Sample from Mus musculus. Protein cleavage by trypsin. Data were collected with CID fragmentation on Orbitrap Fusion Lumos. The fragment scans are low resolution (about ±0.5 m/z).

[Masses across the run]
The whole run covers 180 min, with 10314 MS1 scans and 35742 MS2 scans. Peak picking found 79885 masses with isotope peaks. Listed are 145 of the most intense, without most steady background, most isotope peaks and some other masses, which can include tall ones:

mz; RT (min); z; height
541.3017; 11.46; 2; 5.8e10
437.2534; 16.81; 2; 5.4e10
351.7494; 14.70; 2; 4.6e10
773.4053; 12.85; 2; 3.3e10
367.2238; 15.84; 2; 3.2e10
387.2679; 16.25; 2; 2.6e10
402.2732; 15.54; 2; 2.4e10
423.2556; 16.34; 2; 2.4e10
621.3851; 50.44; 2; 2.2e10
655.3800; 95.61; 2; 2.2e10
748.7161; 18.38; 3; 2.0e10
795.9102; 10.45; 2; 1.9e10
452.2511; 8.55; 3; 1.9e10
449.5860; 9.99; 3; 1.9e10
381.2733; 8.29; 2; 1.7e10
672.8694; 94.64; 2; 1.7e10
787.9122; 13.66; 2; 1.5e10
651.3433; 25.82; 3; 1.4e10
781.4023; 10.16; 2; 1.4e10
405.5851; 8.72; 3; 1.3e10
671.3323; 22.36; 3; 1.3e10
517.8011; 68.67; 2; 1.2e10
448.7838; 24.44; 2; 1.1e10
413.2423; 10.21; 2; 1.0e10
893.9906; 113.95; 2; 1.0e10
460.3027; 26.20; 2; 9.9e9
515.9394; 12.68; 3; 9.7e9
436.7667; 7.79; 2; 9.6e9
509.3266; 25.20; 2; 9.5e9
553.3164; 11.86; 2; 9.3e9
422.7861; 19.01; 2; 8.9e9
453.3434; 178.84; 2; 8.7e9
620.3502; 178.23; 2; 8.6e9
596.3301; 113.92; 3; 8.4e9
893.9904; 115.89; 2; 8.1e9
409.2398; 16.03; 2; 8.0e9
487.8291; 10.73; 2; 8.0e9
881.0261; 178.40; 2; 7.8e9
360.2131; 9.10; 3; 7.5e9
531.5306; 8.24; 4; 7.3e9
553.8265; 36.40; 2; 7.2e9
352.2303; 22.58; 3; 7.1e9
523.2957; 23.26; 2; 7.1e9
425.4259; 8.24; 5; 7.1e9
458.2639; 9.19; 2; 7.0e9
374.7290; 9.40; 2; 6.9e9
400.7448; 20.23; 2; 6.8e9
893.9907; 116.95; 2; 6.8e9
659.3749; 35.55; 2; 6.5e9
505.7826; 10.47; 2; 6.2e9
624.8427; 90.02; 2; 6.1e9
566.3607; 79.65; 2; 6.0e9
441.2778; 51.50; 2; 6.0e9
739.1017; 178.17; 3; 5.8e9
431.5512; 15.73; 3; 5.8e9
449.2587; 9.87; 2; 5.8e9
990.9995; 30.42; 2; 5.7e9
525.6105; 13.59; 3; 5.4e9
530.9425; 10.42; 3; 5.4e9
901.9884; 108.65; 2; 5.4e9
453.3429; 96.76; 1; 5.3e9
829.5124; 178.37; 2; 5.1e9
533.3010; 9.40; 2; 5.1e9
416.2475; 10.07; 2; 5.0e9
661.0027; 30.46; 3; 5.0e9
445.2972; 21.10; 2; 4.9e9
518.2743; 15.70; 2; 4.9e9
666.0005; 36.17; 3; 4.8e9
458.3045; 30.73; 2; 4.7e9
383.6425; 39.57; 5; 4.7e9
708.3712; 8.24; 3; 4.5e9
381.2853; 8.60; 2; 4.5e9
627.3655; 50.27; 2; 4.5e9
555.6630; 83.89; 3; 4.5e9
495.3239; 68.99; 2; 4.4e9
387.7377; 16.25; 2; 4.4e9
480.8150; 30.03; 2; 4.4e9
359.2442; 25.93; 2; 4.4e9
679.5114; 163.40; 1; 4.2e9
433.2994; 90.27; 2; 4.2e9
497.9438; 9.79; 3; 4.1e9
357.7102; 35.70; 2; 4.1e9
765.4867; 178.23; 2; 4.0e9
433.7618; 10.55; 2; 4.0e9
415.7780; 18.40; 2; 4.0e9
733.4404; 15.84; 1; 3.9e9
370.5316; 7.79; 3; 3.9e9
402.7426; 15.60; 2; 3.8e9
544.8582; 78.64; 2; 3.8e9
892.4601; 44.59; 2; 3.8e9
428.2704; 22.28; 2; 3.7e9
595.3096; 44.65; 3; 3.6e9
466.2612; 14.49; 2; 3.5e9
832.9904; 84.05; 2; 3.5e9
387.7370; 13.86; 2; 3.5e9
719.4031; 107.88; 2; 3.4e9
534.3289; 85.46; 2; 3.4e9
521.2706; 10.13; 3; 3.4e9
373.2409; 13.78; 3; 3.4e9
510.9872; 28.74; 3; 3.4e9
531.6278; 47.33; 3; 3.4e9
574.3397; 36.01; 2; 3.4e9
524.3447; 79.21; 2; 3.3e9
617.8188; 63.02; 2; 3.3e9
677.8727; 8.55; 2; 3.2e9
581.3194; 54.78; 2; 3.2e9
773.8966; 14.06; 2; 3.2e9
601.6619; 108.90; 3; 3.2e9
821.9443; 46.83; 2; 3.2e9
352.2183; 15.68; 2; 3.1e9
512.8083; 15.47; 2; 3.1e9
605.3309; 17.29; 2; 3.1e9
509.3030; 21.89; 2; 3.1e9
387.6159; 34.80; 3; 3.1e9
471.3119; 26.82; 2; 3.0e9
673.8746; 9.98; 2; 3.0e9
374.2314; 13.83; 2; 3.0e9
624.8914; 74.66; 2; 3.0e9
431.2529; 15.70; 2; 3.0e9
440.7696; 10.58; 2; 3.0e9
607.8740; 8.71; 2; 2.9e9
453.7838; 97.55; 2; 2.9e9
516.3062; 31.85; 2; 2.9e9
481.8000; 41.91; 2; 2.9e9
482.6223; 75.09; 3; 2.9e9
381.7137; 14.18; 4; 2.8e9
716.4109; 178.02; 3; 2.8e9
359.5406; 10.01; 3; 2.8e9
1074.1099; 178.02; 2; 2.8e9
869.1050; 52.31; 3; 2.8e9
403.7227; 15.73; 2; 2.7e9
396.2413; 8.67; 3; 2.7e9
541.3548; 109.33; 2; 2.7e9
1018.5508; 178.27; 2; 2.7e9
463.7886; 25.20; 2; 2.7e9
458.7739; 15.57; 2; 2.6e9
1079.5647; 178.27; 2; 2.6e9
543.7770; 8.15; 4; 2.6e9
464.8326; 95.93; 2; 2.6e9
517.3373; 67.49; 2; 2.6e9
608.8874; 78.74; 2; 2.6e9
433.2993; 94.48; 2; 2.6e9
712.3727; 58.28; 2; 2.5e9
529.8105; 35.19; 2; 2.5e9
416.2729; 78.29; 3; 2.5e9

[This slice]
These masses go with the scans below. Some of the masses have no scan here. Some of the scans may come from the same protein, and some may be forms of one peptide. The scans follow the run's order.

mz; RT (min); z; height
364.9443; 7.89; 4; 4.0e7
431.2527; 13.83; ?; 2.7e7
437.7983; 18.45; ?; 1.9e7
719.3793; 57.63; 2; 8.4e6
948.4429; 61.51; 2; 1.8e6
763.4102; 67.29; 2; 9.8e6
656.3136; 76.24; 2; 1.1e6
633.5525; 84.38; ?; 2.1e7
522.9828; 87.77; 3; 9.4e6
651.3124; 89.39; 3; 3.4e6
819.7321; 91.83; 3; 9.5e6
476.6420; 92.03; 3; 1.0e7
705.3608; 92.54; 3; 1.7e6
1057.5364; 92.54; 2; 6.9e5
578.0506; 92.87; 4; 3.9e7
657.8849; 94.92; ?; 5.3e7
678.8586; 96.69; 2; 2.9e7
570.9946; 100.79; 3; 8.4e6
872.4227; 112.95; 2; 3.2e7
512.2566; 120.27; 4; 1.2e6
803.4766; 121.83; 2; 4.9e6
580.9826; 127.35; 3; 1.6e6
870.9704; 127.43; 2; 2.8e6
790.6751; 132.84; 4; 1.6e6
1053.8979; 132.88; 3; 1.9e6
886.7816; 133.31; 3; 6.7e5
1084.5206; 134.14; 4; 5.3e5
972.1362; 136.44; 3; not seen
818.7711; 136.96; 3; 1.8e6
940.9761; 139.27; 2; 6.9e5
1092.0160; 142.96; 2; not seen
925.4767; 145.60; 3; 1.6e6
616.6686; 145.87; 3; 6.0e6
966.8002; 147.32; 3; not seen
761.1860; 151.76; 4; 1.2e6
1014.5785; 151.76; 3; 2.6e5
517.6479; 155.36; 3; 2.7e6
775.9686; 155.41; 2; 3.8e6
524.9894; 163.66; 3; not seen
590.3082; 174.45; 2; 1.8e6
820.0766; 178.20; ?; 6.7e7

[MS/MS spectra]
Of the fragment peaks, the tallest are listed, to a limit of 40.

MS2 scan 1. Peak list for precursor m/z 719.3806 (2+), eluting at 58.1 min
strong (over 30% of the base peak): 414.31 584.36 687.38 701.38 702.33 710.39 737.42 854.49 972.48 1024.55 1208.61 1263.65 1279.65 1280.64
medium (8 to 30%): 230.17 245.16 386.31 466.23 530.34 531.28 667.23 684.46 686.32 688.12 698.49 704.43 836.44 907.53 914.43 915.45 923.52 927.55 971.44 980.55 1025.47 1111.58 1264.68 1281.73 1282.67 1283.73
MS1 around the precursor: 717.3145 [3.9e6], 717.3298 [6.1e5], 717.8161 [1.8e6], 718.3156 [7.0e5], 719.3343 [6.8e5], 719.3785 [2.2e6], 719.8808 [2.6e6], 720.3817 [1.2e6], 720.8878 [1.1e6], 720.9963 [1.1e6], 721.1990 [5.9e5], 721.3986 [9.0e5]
Top hit: [TMT6plex]-PSPPEVSGPADR (prob. 99%)
Source protein: Tyrosine-protein phosphatase non-receptor type substrate 1 (Sirpa, P97797)
Fragment matches:
386.31 → a2
414.31 → b2
701.38 → y7
702.33 → y7 iso1
710.39 → p-H2O²⁺
737.42 → b5
836.44 → b6
923.52 → b7
927.55 → y9
980.55 → b8
1024.55 → y10
1025.47 → y10 iso1
1111.58 → y11
1263.65 → b11
1264.68 → b11 iso1

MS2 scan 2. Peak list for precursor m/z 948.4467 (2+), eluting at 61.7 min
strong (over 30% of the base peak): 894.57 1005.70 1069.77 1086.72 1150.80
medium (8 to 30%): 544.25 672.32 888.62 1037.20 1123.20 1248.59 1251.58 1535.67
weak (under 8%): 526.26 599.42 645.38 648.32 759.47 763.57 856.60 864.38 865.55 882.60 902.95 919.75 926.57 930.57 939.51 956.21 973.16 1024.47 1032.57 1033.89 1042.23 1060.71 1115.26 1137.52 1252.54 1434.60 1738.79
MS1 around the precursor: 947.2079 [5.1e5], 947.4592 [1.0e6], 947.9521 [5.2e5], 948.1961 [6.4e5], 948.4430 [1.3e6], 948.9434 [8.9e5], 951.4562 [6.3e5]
Top hit: [TMT6plex]-MTGESEC[Carbamidomethyl]LNPSAQSR (prob. 90%)
Source protein: STE20-like serine/threonine-protein kinase (Slk, O54988)
Fragment matches:
645.38 → y6
648.32 → b4
759.47 → y7
864.38 → b6
865.55 → b6 iso1
939.51 → p-H2O²⁺
1024.47 → b7
1032.57 → y9
1137.52 → b8
1248.59 → y11
1251.58 → b9
1252.54 → b9 iso1
1434.60 → y13
1535.67 → y14

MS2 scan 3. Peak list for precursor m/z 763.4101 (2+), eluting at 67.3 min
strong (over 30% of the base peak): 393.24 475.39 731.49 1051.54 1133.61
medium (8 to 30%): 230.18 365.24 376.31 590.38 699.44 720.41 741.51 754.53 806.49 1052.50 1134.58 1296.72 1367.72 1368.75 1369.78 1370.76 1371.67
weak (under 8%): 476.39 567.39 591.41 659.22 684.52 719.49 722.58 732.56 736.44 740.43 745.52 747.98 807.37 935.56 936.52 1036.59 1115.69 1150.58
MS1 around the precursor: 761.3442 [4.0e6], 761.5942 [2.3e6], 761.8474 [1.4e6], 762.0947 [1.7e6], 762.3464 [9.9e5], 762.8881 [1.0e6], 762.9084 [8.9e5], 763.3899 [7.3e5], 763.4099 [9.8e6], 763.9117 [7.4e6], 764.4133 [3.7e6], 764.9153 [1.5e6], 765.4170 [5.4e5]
Top hit: [TMT6plex]-YPTESEDVK[TMT6plex] (prob. 99%)
Source protein: Vesicular acetylcholine transporter (Slc18a3, O35304)
Fragment matches:
365.24 → a1
376.31 → y1
393.24 → b1
475.39 → y2
476.39 → y2 iso1
567.39 → y8²⁺
590.38 → y3
591.41 → b3
719.49 → y4
720.41 → b4
754.53 → p-H2O²⁺
806.49 → y5
935.56 → y6
936.52 → b6
1036.59 → y7
1051.54 → b7
1052.50 → b7 iso1
1115.69 → y8-H2O
1133.61 → y8
1134.58 → y8 iso1
1150.58 → b8

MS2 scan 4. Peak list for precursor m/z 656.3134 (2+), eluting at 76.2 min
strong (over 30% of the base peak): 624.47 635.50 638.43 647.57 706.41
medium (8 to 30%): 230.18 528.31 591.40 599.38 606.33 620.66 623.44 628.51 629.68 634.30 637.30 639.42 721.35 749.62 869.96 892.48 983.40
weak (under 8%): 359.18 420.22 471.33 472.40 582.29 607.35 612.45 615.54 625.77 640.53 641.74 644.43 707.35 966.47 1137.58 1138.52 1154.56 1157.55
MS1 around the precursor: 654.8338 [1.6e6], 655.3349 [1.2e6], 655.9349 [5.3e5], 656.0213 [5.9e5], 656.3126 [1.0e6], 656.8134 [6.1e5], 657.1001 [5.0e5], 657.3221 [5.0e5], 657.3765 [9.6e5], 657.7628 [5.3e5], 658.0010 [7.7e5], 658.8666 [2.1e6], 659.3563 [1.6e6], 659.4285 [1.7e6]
Top hit: [TMT6plex]-VFDDGEMNR (prob. 98%)
Source protein: Diacylglycerol kinase alpha (Dgka, O88673)
Fragment matches:
420.22 → y3
591.40 → b3
606.33 → y5
607.35 → y5 iso1
647.57 → p-H2O²⁺
706.41 → b4
707.35 → b4 iso1
721.35 → y6
892.48 → b6
966.47 → y8-NH3
983.40 → y8
1137.58 → b8
1138.52 → b8 iso1

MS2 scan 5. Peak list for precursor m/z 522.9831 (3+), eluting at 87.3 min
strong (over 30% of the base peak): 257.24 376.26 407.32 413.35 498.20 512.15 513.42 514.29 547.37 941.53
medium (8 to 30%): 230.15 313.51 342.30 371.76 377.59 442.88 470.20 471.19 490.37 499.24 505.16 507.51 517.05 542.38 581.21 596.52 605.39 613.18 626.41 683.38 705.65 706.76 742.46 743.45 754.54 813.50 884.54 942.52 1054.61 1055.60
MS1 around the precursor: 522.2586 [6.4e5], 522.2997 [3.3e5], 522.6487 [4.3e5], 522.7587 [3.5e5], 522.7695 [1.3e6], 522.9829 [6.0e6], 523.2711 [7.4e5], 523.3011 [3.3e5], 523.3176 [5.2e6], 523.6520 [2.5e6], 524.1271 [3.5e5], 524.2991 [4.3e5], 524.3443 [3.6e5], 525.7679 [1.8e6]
Top hit: [TMT6plex]-LAQAEAAGLHK[TMT6plex] (prob. 99%)
Source protein: DNA topoisomerase 2-beta (Top2b, Q64511)
Fragment matches:
257.24 → y2²⁺
342.30 → y4²⁺
371.76 → b5²⁺
376.26 → y1
407.32 → b6²⁺
413.35 → y6²⁺
442.88 → b7²⁺
471.19 → b8²⁺
513.42 → y2 or y8²⁺
517.05 → p-H2O³⁺
542.38 → b3
596.52 → b10²⁺
613.18 → y10²⁺
626.41 → y3
683.38 → y4
742.46 → b5
743.45 → b5 iso1
754.54 → y5
813.50 → b6
884.54 → b7
941.53 → b8
942.52 → b8 iso1
1054.61 → b9
1055.60 → b9 iso1

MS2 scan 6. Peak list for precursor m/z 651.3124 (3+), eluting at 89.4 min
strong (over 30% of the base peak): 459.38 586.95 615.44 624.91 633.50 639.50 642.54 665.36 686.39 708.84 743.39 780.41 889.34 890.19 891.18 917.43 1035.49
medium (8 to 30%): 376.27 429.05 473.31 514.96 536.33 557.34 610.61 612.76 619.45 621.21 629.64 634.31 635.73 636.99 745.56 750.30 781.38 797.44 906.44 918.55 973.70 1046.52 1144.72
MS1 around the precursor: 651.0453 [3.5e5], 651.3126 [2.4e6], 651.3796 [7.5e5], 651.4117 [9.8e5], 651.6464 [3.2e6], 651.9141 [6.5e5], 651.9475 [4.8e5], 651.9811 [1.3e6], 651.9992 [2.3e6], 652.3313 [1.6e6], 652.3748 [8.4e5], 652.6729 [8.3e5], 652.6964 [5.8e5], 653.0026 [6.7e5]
Top hit: [TMT6plex]-EPTEGYEHDETFLR (prob. 99%)
Source protein: Multifunctional methyltransferase subunit TRM112-like protein (Trmt112, Q9DCG9)
Fragment matches:
459.38 → y7²⁺
514.96 → y8-H2O²⁺
536.33 → y4
557.34 → b3
586.95 → b8²⁺
665.36 → y5
686.39 → b4
708.84 → b10²⁺
743.39 → b5
750.30 → b11-H2O²⁺
780.41 → y6
781.38 → y6 iso1
797.44 → y13²⁺
889.34 → b13²⁺
906.44 → b6
917.43 → y7
918.55 → y7 iso1
1035.49 → b7
1046.52 → y8

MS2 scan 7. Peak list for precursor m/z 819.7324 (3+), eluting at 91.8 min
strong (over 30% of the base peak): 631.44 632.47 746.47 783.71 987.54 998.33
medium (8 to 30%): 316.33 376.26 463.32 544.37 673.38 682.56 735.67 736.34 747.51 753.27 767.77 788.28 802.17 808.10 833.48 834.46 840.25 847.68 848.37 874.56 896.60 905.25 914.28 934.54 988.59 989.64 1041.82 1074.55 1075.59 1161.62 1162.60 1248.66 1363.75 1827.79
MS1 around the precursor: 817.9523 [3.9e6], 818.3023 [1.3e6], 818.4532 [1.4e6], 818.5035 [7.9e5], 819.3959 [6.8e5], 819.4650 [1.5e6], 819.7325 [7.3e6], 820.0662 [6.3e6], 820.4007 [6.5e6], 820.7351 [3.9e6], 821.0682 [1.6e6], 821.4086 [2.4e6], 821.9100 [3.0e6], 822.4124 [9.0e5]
Top hit: [TMT6plex]-NSIENSLSSSDC[Carbamidomethyl]TSDPASK[TMT6plex] (prob. 99%)
Source protein: Prominin-1 (Prom1, O54990)
Fragment matches:
316.33 → y4²⁺ or a1
376.26 → y1
463.32 → y2
544.37 → b3
631.44 → y4
632.47 → y4 iso1
673.38 → b4
682.56 → b11²⁺
735.67 → y12²⁺
746.47 → y5
747.51 → y5 iso1
753.27 → b12-H2O²⁺
833.48 → y6
834.46 → y6 iso1
847.68 → b14-H2O²⁺
874.56 → b6
914.28 → b15²⁺
934.54 → y7
987.54 → b7
988.59 → b7 iso1
998.33 → b17²⁺
1041.82 → b18²⁺
1074.55 → b8
1075.59 → b8 iso1
1161.62 → b9
1162.60 → b9 iso1
1248.66 → b10
1363.75 → b11

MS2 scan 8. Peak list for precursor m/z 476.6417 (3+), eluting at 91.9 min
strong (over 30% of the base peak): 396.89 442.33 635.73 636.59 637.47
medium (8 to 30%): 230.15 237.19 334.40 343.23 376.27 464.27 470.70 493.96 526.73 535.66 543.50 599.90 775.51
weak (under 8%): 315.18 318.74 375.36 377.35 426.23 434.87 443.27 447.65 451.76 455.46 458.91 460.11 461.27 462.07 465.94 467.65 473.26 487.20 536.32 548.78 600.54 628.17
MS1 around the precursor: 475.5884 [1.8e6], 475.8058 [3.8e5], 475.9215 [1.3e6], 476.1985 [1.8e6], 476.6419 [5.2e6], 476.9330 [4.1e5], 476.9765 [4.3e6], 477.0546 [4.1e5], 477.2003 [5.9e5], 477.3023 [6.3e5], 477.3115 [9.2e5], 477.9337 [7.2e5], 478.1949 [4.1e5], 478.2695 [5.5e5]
Top hit: [TMT6plex]-LVPPRYPK[TMT6plex] (prob. 99%)
Source protein: Chloride intracellular channel protein 6 (Clic6, Q8BHB9)
Fragment matches:
237.19 → y2²⁺
315.18 → a1
343.23 → b1
376.27 → y1
377.35 → y1 iso1
396.89 → y4²⁺ or b5²⁺
442.33 → b2
443.27 → b2 iso1
470.70 → p-H2O³⁺
473.26 → y2
493.96 → y6²⁺
526.73 → b7²⁺
543.50 → y7²⁺
775.51 → y4-NH3 or b5-NH3

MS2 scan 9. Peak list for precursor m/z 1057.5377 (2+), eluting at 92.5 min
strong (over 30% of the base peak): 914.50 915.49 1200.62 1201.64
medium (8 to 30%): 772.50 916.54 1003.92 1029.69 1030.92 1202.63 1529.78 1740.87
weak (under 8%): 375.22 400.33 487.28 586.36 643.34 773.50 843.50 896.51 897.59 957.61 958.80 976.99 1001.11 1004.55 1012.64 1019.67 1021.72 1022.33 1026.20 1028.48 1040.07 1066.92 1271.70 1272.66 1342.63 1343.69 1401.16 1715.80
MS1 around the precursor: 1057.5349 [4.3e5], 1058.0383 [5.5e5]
Top hit: [TMT6plex]-AVSVGEAGGAGDPGAAAGDSLR (prob. 99%)
Source protein: Nonsense-mediated mRNA decay factor SMG8 (Smg8, Q8VE18)
Fragment matches:
375.22 → y3
400.33 → b2
487.28 → b3
586.36 → b4
643.34 → b5
772.50 → b6
773.50 → b6 iso1
843.50 → b7
896.51 → y10-H2O
914.50 → y10
915.49 → y10 iso1
957.61 → b9
1012.64 → y11-NH3
1028.48 → b10
1029.69 → y11
1200.62 → b12
1271.70 → y15
1272.66 → y15 iso1
1342.63 → y16

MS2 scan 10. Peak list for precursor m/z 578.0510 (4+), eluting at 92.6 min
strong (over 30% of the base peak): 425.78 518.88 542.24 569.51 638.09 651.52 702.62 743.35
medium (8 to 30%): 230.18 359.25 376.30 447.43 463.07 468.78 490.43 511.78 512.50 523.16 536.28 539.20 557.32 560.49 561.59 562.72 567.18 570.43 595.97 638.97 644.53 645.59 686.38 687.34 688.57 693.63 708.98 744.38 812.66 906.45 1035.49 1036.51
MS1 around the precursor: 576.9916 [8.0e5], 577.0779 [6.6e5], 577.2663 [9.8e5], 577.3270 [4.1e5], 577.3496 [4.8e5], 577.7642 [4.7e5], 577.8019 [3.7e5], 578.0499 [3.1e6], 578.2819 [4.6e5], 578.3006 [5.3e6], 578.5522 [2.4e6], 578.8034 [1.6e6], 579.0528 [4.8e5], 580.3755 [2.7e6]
Compared with scan 6, the neutral mass is about 357.26 Da heavier. Shared peaks include scan 6's b3, b4, b5, b6, b7 and b10²⁺. Shifted by that mass, divided by the ion's charge: scan 6's y7²⁺ to 638.09 (y8²⁺ here).
Top hit: [TMT6plex]-EPTEGYEHDETFLRK[TMT6plex] (prob. 99%)
Source protein: Multifunctional methyltransferase subunit TRM112-like protein (Trmt112, Q9DCG9)
Fragment matches:
359.25 → b1
376.30 → y1
425.78 → y8³⁺
447.43 → y5²⁺
468.78 → y9³⁺
511.78 → y6²⁺
523.16 → y10³⁺
542.24 → y11³⁺
557.32 → b3
560.49 → y7-H2O²⁺
569.51 → y7²⁺
638.09 → y8²⁺
644.53 → b9²⁺
645.59 → y3 or b14³⁺
686.38 → b4
687.34 → b4 iso1
702.62 → y9²⁺
708.98 → b10²⁺
743.35 → b5
744.38 → b5 iso1
812.66 → y11²⁺
906.45 → b6
1035.49 → b7

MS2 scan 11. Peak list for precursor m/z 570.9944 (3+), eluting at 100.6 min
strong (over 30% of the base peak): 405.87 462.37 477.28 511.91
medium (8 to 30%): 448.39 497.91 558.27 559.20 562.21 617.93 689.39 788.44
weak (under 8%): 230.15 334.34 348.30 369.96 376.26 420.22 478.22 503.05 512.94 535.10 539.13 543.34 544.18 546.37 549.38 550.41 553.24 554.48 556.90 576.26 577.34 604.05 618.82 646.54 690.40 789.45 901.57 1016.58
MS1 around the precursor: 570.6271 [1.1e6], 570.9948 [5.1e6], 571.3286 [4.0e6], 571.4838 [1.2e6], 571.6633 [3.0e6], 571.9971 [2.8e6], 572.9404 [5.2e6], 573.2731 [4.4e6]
Top hit: [TMT6plex]-SQIHDIVLVGGSTR (prob. 99%)
Source protein: Heat shock cognate 71 kDa protein (Hspa8, P63017)
Fragment matches:
348.30 → b4²⁺
405.87 → b5²⁺
420.22 → y4
462.37 → b6²⁺
477.28 → y5
478.22 → y5 iso1
511.91 → b7²⁺
558.27 → b3 or y6-H2O
559.20 → y6-NH3 or b8-H2O²⁺
576.26 → y6
617.93 → b9²⁺
646.54 → b10²⁺
689.39 → y7
690.40 → y7 iso1
788.44 → y8
789.45 → y8 iso1
901.57 → y9
1016.58 → y10

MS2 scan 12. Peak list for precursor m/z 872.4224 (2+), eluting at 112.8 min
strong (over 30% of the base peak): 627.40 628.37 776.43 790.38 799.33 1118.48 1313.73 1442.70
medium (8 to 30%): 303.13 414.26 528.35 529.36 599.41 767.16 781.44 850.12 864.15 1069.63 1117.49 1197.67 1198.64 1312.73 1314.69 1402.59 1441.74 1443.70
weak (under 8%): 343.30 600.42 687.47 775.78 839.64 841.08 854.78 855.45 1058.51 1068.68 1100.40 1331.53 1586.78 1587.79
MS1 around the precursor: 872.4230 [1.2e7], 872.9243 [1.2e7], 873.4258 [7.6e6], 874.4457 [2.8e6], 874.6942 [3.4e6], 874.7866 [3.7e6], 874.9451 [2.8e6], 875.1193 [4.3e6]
Top hit: [TMT6plex]-IANVPNTEEDEHF (prob. 99%)
Source protein: Rod cGMP-specific 3',5'-cyclic phosphodiesterase subunit alpha (Pde6a, P27664)
Fragment matches:
303.13 → y2
343.30 → b1
414.26 → b2
528.35 → b3
599.41 → a4
627.40 → b4
790.38 → b12²⁺
1068.68 → b8
1100.40 → y9-NH3
1117.49 → y9
1197.67 → b9
1312.73 → b10
1441.74 → b11

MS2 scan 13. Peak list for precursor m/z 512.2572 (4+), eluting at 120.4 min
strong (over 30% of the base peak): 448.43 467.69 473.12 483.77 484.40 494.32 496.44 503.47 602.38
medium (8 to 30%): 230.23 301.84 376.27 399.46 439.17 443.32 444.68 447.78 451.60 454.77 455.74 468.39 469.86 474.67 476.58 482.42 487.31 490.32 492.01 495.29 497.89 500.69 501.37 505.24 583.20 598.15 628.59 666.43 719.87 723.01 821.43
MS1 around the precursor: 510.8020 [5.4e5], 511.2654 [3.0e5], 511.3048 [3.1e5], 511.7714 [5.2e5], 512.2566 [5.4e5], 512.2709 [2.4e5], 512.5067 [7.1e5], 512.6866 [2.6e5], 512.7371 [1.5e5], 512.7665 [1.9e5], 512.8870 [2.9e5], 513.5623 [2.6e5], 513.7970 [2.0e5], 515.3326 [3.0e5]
Top hit: unknown

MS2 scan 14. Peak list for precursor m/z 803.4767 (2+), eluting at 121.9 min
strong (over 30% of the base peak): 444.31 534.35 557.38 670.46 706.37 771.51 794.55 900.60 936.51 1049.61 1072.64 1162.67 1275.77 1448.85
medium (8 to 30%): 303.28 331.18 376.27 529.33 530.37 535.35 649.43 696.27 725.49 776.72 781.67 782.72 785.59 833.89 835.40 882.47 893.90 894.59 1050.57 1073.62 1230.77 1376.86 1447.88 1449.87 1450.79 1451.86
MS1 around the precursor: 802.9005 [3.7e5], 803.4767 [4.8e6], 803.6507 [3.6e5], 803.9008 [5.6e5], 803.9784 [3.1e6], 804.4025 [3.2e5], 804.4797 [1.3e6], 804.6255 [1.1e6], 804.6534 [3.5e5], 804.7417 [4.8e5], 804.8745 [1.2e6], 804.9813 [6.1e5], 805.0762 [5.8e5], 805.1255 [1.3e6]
Top hit: [TMT6plex]-TLILTEGDSAK[TMT6plex] (prob. 99%)
Source protein: DNA topoisomerase 2-beta (Top2b, Q64511) (or a close relative)
Fragment matches:
303.28 → a1
331.18 → b1
376.27 → y1
444.31 → b2
529.33 → a3
534.35 → y3
535.35 → y3 iso1
557.38 → b3
649.43 → y4
670.46 → b4
706.37 → y5
771.51 → b5
794.55 → p-H2O²⁺
835.40 → y6
882.47 → b6-H2O
900.60 → b6
936.51 → y7
1049.61 → y8
1050.57 → y8 iso1
1072.64 → b8
1073.62 → b8 iso1
1162.67 → y9
1230.77 → b10
1275.77 → y10

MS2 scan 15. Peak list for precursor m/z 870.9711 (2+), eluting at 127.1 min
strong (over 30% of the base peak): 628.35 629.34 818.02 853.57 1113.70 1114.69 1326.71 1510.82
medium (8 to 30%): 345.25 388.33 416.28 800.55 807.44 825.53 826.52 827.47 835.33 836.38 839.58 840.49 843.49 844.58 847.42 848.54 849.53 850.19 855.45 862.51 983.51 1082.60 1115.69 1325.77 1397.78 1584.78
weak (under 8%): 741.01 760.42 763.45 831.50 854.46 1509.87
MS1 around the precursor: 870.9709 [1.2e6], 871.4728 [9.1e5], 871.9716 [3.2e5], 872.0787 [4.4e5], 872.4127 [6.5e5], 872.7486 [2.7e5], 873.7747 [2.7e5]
Top hit: [TMT6plex]-DAPDGPTVVLTVDGR (prob. 90%)
Source protein: Coagulation factor XII (F12, Q80YC5)
Fragment matches:
345.25 → b1
388.33 → a2
416.28 → b2
628.35 → b4
855.45 → a7
1113.70 → y11
1325.77 → y13
1509.87 → b13

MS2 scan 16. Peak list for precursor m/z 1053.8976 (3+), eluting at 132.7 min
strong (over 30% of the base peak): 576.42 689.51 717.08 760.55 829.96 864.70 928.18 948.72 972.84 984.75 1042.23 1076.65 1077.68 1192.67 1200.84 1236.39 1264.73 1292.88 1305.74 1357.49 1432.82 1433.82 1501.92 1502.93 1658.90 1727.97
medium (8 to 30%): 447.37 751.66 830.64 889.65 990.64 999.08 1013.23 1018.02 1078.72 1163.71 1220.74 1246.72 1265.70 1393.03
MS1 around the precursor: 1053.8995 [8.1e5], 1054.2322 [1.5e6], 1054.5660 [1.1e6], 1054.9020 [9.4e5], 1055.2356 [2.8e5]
Top hit: [TMT6plex]-RSSTSQTVSTPAPEPVIDSTEAIEAK[TMT6plex] (prob. 99%)
Source protein: Nucleoprotein TPR (Tpr, F6ZDS4)
Fragment matches:
447.37 → y2
576.42 → y3
689.51 → y4
717.08 → b12²⁺
751.66 → y12²⁺
760.55 → y5
829.96 → b14²⁺
864.70 → y14²⁺
889.65 → y6
928.18 → b16²⁺
948.72 → y16²⁺
984.75 → b17²⁺
990.64 → y7
999.08 → y17²⁺
1042.23 → b18²⁺
1076.65 → b8
1077.68 → y8
1078.72 → y8 iso1
1163.71 → b9
1192.67 → y9
1200.84 → b21²⁺
1236.39 → b22²⁺
1246.72 → b10-H2O
1264.73 → b10
1265.70 → b10 iso1
1292.88 → b23²⁺
1305.74 → y10
1357.49 → b24²⁺
1393.03 → b25²⁺
1432.82 → b12
1433.82 → b12 iso1
1501.92 → y12
1502.93 → y12 iso1
1658.90 → b14
1727.97 → y14

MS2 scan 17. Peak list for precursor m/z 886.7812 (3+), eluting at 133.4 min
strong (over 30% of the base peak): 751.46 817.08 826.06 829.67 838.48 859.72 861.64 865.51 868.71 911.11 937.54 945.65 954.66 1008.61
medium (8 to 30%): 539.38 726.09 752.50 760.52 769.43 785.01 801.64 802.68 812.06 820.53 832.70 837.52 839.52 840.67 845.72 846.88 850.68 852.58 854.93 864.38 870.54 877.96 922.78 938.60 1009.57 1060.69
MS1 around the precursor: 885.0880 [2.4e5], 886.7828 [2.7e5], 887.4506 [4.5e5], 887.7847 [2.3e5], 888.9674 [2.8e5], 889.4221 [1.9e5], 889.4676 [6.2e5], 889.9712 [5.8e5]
Top hit: [TMT6plex]-TVFVGHTGDC[Carbamidomethyl]M[Oxidation]SLAVSPDYK[TMT6plex] (prob. 90%)
Source protein: Guanine nucleotide-binding protein G(I)/G(S)/G(T) subunit beta-3 (Gnb3, Q61011)
Fragment matches:
539.38 → y2
726.09 → b11²⁺
751.46 → y4
752.50 → y4 iso1
760.52 → b12-H2O²⁺
769.43 → b12²⁺
817.08 → b13-H2O²⁺
826.06 → b13²⁺
838.48 → y5
839.52 → y5 iso1
852.58 → b6-H2O or b14-H2O²⁺
861.64 → b14²⁺
870.54 → b6
911.11 → b15²⁺
937.54 → y6
938.60 → y6 iso1
945.65 → b16-H2O²⁺
954.66 → b16²⁺
1008.61 → y7
1009.57 → y7 iso1
1060.69 → b18²⁺

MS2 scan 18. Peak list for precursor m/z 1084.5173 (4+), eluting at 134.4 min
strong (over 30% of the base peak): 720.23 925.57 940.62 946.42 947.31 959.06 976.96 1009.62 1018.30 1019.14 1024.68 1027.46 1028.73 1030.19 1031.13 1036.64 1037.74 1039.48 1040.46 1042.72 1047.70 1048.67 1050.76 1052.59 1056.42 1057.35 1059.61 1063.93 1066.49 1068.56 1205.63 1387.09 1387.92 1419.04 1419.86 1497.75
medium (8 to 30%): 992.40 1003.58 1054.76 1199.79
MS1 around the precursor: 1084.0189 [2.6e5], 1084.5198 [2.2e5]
Top hit: unidentified

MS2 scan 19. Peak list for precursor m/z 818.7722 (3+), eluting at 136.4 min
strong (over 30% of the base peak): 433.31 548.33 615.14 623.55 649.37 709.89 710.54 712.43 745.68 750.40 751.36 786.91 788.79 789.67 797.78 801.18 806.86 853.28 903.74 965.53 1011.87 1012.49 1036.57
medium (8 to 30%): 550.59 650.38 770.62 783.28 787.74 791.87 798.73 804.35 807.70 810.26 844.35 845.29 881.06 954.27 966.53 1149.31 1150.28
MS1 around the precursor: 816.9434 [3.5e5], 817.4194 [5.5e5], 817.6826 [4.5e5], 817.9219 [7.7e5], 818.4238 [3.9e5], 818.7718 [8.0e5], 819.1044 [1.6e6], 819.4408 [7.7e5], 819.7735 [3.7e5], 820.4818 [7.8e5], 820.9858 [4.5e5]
Top hit: [TMT6plex]-RSALQSINEW[Trp->Kynurenin]ASQTTDGK[TMT6plex] (prob. 90%)
Source protein: Serpin H1 (Serpinh1, P19324)
Fragment matches:
433.31 → y2
548.33 → y3
550.59 → b8²⁺
615.14 → b9²⁺
649.37 → y4
650.38 → y4 iso1
709.89 → b10²⁺
745.68 → b11²⁺
750.40 → y5
751.36 → y5 iso1
788.79 → b12²⁺
791.87 → y12²⁺
853.28 → b13²⁺
903.74 → b14²⁺
954.27 → b15²⁺
965.53 → y7
966.53 → y7 iso1
1011.87 → b16²⁺
1036.57 → y8

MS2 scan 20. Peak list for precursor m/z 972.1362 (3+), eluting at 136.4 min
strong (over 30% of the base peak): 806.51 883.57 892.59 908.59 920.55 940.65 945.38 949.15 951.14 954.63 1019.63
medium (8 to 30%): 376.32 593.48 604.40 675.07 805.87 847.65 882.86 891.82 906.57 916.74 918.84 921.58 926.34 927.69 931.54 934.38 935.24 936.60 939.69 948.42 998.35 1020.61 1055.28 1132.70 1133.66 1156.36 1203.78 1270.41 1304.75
Top hit: [TMT6plex]-EM[Oxidation]EQNNGHYFDTAIVNSDLDK[TMT6plex] (prob. 99%)
Source protein: Protein PALS1 (Pals1, Q9JLB2)
Fragment matches:
376.32 → y1
593.48 → b8²⁺
604.40 → y3
675.07 → b9²⁺
805.87 → b11²⁺
806.51 → y5
847.65 → b12-H2O²⁺
882.86 → b13-H2O²⁺
891.82 → b13²⁺
920.55 → y6
921.58 → y6 iso1
934.38 → y14²⁺
939.69 → b14-H2O²⁺
948.42 → b14²⁺
998.35 → b15²⁺
1019.63 → y7
1020.61 → y7 iso1
1055.28 → b16²⁺
1132.70 → y8
1133.66 → y8 iso1
1156.36 → b18²⁺
1203.78 → y9
1270.41 → b20²⁺
1304.75 → y10

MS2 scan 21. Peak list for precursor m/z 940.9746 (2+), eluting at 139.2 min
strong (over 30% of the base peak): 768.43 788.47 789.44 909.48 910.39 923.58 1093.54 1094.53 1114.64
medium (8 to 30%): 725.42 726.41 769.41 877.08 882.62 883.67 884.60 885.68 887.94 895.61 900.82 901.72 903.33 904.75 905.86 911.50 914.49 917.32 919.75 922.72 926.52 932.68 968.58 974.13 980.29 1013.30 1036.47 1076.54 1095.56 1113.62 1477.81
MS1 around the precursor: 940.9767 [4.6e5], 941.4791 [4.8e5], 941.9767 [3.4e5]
Top hit: [TMT6plex]-TLQTDPIDSFETER (prob. 90%)
Source protein: Retinoblastoma-associated protein (Rb1, P13405)
Fragment matches:
768.43 → y6
769.41 → y6 iso1
788.47 → b5
789.44 → b5 iso1
1076.54 → y9-NH3
1093.54 → y9
1113.62 → b8

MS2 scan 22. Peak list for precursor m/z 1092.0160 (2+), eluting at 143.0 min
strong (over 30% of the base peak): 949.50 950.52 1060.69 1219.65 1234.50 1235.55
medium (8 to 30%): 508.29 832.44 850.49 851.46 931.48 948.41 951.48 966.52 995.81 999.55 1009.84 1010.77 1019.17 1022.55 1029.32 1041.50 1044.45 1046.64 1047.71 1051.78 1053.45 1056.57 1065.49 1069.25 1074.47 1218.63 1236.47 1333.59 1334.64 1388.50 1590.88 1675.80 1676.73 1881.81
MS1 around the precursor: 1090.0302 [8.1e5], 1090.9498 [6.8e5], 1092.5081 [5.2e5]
Top hit: [TMT6plex]-YDGATIVPGDQGADYQHF (prob. 90%)
Source protein: Coactosin-like protein (Cotl1, Q9CQI6)
Fragment matches:
508.29 → b2
832.44 → b6-H2O
850.49 → b6
931.48 → b7-H2O
948.41 → y8-NH3
949.50 → b7
950.52 → b7 iso1
1046.64 → b8
1218.63 → b10
1234.50 → y11
1333.59 → y12
1675.80 → y16

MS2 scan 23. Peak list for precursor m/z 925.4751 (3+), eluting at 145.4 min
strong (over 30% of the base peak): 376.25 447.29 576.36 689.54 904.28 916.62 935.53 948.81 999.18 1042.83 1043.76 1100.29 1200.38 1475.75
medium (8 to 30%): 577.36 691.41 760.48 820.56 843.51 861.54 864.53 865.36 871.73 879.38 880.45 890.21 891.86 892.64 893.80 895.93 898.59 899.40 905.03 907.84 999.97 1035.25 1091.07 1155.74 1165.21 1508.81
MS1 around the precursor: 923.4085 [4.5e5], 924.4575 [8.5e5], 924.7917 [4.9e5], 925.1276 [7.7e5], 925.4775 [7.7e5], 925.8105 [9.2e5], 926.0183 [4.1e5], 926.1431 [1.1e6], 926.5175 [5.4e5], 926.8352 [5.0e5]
Against scan 16, this peptide measures about 385.27 Da lighter. Recurring here: that scan's y2, y3, y4, y5, y14²⁺, y16²⁺ and y17²⁺. Shifted by that mass, divided by the ion's charge: that scan's b8 to 691.41 (b7 here), b10 to 879.38 (b9 here), b23²⁺ to 1100.29 (b22²⁺ here), b25²⁺ to 1200.38 (b24²⁺ here).
Top hit: SSTSQTVSTPAPEPVIDSTEAIEAK[TMT6plex] (prob. 90%)
Source protein: Nucleoprotein TPR (Tpr, F6ZDS4)
Fragment matches:
376.25 → y1
447.29 → y2
576.36 → y3
577.36 → y3 iso1
689.54 → y4
691.41 → b7
760.48 → y5
864.53 → y14²⁺
879.38 → b9
948.81 → y16²⁺
999.18 → y17²⁺
1042.83 → y18²⁺
1091.07 → b22-H2O²⁺
1100.29 → b22²⁺
1155.74 → b23-H2O²⁺
1200.38 → b24²⁺

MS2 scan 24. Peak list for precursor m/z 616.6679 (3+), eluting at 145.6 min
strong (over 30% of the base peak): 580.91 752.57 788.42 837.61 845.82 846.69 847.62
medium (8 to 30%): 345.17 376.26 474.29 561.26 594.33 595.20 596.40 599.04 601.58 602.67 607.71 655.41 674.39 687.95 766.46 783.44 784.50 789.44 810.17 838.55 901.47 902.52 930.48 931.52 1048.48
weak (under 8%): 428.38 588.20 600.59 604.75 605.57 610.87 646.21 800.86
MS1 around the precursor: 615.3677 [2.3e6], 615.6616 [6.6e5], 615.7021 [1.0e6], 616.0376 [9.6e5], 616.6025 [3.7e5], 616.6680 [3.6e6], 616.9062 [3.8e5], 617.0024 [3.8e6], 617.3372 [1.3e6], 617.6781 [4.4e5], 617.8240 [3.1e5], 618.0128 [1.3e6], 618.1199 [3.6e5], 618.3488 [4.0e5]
Top hit: [TMT6plex]-DESLNIFQNLNRR (prob. 99%)
Source protein: Rod cGMP-specific 3',5'-cyclic phosphodiesterase subunit alpha (Pde6a, P27664)
Fragment matches:
345.17 → b1
428.38 → y3-NH3
474.29 → b2 or y7²⁺
561.26 → b3
610.87 → p-H2O³⁺
655.41 → y5-NH3
674.39 → b4
687.95 → y11²⁺
752.57 → y12²⁺
783.44 → y6-NH3
784.50 → y6-NH3 iso1
788.42 → b5
789.44 → b5 iso1
837.61 → b12²⁺
901.47 → b6
902.52 → b6 iso1
930.48 → y7-NH3
931.52 → y7-NH3 iso1
1048.48 → b7

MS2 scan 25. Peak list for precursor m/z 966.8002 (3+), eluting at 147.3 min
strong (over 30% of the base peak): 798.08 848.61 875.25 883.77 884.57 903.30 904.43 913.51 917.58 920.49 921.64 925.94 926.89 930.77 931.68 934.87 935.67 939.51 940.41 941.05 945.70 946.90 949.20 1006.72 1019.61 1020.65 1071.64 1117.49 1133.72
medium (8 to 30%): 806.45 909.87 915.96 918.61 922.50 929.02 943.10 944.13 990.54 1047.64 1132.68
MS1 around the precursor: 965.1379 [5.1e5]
Compared with scan 20, the neutral mass is about 16.01 Da lighter. The peaks in common include scan 20's y5, y6 and y8. Moved by the same mass, divided by the ion's charge: that scan's b11²⁺ to 798.08, b14²⁺ to 940.41.
Top hit: [TMT6plex]-EMEQNNGHYFDTAIVNSDLDK[TMT6plex] (prob. 90%)
Source protein: Protein PALS1 (Pals1, Q9JLB2)
Fragment matches:
798.08 → b11²⁺
806.45 → y5
848.61 → b12²⁺
920.49 → y6
921.64 → y6 iso1
940.41 → b14²⁺
1019.61 → y7 or y16²⁺
1132.68 → y8

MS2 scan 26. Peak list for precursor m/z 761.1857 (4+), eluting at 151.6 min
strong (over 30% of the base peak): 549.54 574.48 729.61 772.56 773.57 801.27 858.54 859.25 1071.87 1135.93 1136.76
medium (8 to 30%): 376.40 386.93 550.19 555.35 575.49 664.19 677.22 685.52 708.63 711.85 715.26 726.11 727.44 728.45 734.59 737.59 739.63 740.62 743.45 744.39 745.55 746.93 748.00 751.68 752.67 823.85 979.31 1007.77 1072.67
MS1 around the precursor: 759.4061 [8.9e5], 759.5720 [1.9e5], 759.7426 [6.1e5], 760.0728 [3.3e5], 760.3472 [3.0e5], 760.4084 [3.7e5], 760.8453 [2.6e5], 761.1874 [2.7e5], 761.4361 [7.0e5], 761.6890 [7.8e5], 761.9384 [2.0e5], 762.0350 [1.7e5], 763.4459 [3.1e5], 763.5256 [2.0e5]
Top hit: [TMT6plex]-LAAAALK[TMT6plex]PSATFDPGSGQQPTPTK[TMT6plex] (prob. 99%)
Source protein: Zinc finger protein castor homolog 1 (Casz1, Q9CWL2)
Fragment matches:
376.40 → y1
386.93 → y5²⁺
549.54 → b7²⁺
574.48 → y3
575.49 → y3 iso1
664.19 → y11²⁺
677.22 → b10²⁺
727.44 → b11²⁺
772.56 → y5
773.57 → y5 iso1
801.27 → b12²⁺
858.54 → b13²⁺
979.31 → b16²⁺
1007.77 → b17²⁺
1071.87 → b18²⁺
1135.93 → b19²⁺

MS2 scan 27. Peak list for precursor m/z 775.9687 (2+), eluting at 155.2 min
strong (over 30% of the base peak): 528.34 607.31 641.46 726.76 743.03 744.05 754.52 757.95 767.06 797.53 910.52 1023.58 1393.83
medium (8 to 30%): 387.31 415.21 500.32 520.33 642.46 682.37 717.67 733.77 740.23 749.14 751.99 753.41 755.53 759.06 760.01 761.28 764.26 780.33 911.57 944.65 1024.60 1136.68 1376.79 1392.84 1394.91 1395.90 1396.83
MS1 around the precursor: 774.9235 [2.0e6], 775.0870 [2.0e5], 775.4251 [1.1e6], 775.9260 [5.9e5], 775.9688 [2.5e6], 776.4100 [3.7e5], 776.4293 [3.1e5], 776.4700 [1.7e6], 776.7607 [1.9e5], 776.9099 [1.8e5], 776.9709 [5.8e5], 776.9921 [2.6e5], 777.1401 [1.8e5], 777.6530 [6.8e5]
Top hit: [TMT6plex]-GQILLW[Trp->Kynurenin]SGSK[TMT6plex] (prob. 90%)
Source protein: Rod cGMP-specific 3',5'-cyclic phosphodiesterase subunit alpha (Pde6a, P27664)
Fragment matches:
387.31 → a2
415.21 → b2
500.32 → a3
520.33 → y3
528.34 → b3
607.31 → y4
641.46 → b4
642.46 → b4 iso1
754.52 → b5
755.53 → b5 iso1
767.06 → p-H2O²⁺
780.33 → y5-NH3
797.53 → y5
910.52 → y6
911.57 → y6 iso1
944.65 → b6
1023.58 → y7
1024.60 → y7 iso1
1136.68 → y8

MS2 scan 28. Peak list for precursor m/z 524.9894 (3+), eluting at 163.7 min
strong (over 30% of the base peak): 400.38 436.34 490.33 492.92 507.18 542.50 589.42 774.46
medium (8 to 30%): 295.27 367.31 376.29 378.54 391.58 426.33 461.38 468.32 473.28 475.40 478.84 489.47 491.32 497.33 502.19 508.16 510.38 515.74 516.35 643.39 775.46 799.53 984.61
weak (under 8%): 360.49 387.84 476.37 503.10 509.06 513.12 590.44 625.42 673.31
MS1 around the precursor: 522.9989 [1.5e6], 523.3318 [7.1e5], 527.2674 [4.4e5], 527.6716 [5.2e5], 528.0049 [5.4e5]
Top hit: [TMT6plex]-NVLSMPIVNK[TMT6plex] (prob. 99%)
Source protein: Rod cGMP-specific 3',5'-cyclic phosphodiesterase subunit alpha (Pde6a, P27664) (or a close relative)
Fragment matches:
295.27 → y3²⁺
376.29 → y1
387.84 → b5²⁺
400.38 → y5²⁺
426.33 → b2-NH3
436.34 → b6²⁺
473.28 → y2-NH3
490.33 → y2
491.32 → y2 iso1
492.92 → b7²⁺
542.50 → b8²⁺
589.42 → y3
625.42 → b4-H2O
643.39 → b4
774.46 → b5
775.46 → b5 iso1
799.53 → y5
984.61 → b7

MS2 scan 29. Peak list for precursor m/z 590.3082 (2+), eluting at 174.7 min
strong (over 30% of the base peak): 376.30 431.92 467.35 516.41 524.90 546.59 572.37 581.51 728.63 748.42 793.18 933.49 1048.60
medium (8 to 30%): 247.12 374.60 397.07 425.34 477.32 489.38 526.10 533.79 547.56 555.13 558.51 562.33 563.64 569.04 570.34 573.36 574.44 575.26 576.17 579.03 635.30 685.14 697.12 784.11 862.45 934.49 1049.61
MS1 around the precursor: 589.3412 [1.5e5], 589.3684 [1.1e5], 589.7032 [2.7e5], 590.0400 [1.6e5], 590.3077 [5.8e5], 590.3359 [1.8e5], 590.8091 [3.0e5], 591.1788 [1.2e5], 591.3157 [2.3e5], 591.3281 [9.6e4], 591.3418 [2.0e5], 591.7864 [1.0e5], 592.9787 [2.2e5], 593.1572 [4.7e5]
Top hit: [TMT6plex]-FEELNADL (prob. 98%)
Source protein: Heat shock cognate 71 kDa protein (Hspa8, P63017) (or a close relative)
Fragment matches:
247.12 → y2
581.51 → p-H2O²⁺
635.30 → b3
748.42 → b4
862.45 → b5
933.49 → b6
934.49 → b6 iso1
1048.60 → b7
1049.61 → b7 iso1

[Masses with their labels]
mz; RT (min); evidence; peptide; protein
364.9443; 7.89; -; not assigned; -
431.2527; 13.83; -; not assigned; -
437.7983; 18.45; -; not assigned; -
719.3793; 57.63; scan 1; [TMT6plex]-PSPPEVSGPADR; Sirpa
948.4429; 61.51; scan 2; [TMT6plex]-MTGESEC[Carbamidomethyl]LNPSAQSR; Slk
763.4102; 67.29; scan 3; [TMT6plex]-YPTESEDVK[TMT6plex]; Slc18a3
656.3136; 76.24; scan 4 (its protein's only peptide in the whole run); [TMT6plex]-VFDDGEMNR; Dgka (rests on one peptide)
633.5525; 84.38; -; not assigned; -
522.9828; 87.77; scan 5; [TMT6plex]-LAQAEAAGLHK[TMT6plex]; Top2b
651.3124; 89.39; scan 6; [TMT6plex]-EPTEGYEHDETFLR; Trmt112
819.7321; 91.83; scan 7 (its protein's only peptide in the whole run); [TMT6plex]-NSIENSLSSSDC[Carbamidomethyl]TSDPASK[TMT6plex]; Prom1 (rests on one peptide)
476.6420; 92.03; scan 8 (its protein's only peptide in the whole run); [TMT6plex]-LVPPRYPK[TMT6plex]; Clic6 (rests on one peptide)
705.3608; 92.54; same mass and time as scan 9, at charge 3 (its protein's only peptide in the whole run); [TMT6plex]-AVSVGEAGGAGDPGAAAGDSLR; Smg8 (rests on one peptide)
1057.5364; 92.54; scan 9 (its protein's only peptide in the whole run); [TMT6plex]-AVSVGEAGGAGDPGAAAGDSLR; Smg8 (rests on one peptide)
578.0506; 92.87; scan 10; [TMT6plex]-EPTEGYEHDETFLRK[TMT6plex]; Trmt112
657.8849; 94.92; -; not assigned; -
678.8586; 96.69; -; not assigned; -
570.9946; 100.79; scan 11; [TMT6plex]-SQIHDIVLVGGSTR; Hspa8
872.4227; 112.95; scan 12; [TMT6plex]-IANVPNTEEDEHF; Pde6a
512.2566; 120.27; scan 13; not assigned; -
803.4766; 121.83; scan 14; [TMT6plex]-TLILTEGDSAK[TMT6plex]; Top2b (or a close relative)
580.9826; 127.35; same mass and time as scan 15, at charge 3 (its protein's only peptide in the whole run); [TMT6plex]-DAPDGPTVVLTVDGR; F12 (rests on one peptide)
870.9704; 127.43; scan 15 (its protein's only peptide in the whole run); [TMT6plex]-DAPDGPTVVLTVDGR; F12 (rests on one peptide)
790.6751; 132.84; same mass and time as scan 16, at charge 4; [TMT6plex]-RSSTSQTVSTPAPEPVIDSTEAIEAK[TMT6plex]; Tpr
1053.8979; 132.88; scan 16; [TMT6plex]-RSSTSQTVSTPAPEPVIDSTEAIEAK[TMT6plex]; Tpr
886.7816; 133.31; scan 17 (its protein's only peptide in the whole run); [TMT6plex]-TVFVGHTGDC[Carbamidomethyl]M[Oxidation]SLAVSPDYK[TMT6plex]; Gnb3 (rests on one peptide)
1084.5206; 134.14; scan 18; not assigned; -
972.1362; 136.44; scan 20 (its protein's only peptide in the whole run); [TMT6plex]-EM[Oxidation]EQNNGHYFDTAIVNSDLDK[TMT6plex]; Pals1 (rests on one peptide)
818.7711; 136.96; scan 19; [TMT6plex]-RSALQSINEW[Trp->Kynurenin]ASQTTDGK[TMT6plex]; Serpinh1
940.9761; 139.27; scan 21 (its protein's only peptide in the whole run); [TMT6plex]-TLQTDPIDSFETER; Rb1 (rests on one peptide)
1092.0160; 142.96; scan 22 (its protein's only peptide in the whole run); [TMT6plex]-YDGATIVPGDQGADYQHF; Cotl1 (rests on one peptide)
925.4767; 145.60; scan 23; SSTSQTVSTPAPEPVIDSTEAIEAK[TMT6plex]; Tpr
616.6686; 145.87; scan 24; [TMT6plex]-DESLNIFQNLNRR; Pde6a
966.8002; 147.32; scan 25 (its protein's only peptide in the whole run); [TMT6plex]-EMEQNNGHYFDTAIVNSDLDK[TMT6plex]; Pals1 (rests on one peptide)
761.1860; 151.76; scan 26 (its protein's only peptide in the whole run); [TMT6plex]-LAAAALK[TMT6plex]PSATFDPGSGQQPTPTK[TMT6plex]; Casz1 (rests on one peptide)
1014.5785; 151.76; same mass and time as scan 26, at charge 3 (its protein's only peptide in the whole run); [TMT6plex]-LAAAALK[TMT6plex]PSATFDPGSGQQPTPTK[TMT6plex]; Casz1 (rests on one peptide)
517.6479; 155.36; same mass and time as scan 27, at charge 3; [TMT6plex]-GQILLW[Trp->Kynurenin]SGSK[TMT6plex]; Pde6a
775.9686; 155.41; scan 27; [TMT6plex]-GQILLW[Trp->Kynurenin]SGSK[TMT6plex]; Pde6a
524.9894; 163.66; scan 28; [TMT6plex]-NVLSMPIVNK[TMT6plex]; Pde6a (or a close relative)
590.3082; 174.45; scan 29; [TMT6plex]-FEELNADL; Hspa8 (or a close relative)
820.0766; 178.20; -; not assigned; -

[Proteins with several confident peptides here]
- Scans 5 and 14: 2 peptides of DNA topoisomerase 2-beta (Top2b, Q64511). These scans cover residues 465-475 and 986-996 of its 1612 residues. 1 of the peptides could also come from a close relative.
- Scans 6 and 10: 2 peptides of Multifunctional methyltransferase subunit TRM112-like protein (Trmt112, Q9DCG9). These scans cover residues 69-83 of its 125 residues.
- Scans 11 and 29: 2 peptides of Heat shock cognate 71 kDa protein (Hspa8, P63017). These scans cover residues 302-309 and 329-342 of its 646 residues. 1 of the peptides could also come from a close relative.
- Scans 12, 24, 27 and 28: 4 peptides of Rod cGMP-specific 3',5'-cyclic phosphodiesterase subunit alpha (Pde6a, P27664). These scans cover residues 150-162, 238-247, 384-393 and 641-653 of its 859 residues. 1 of the peptides could also come from a close relative.
- Scans 16 and 23: 2 peptides of Nucleoprotein TPR (Tpr, F6ZDS4). These scans cover residues 718-743 of its 2431 residues.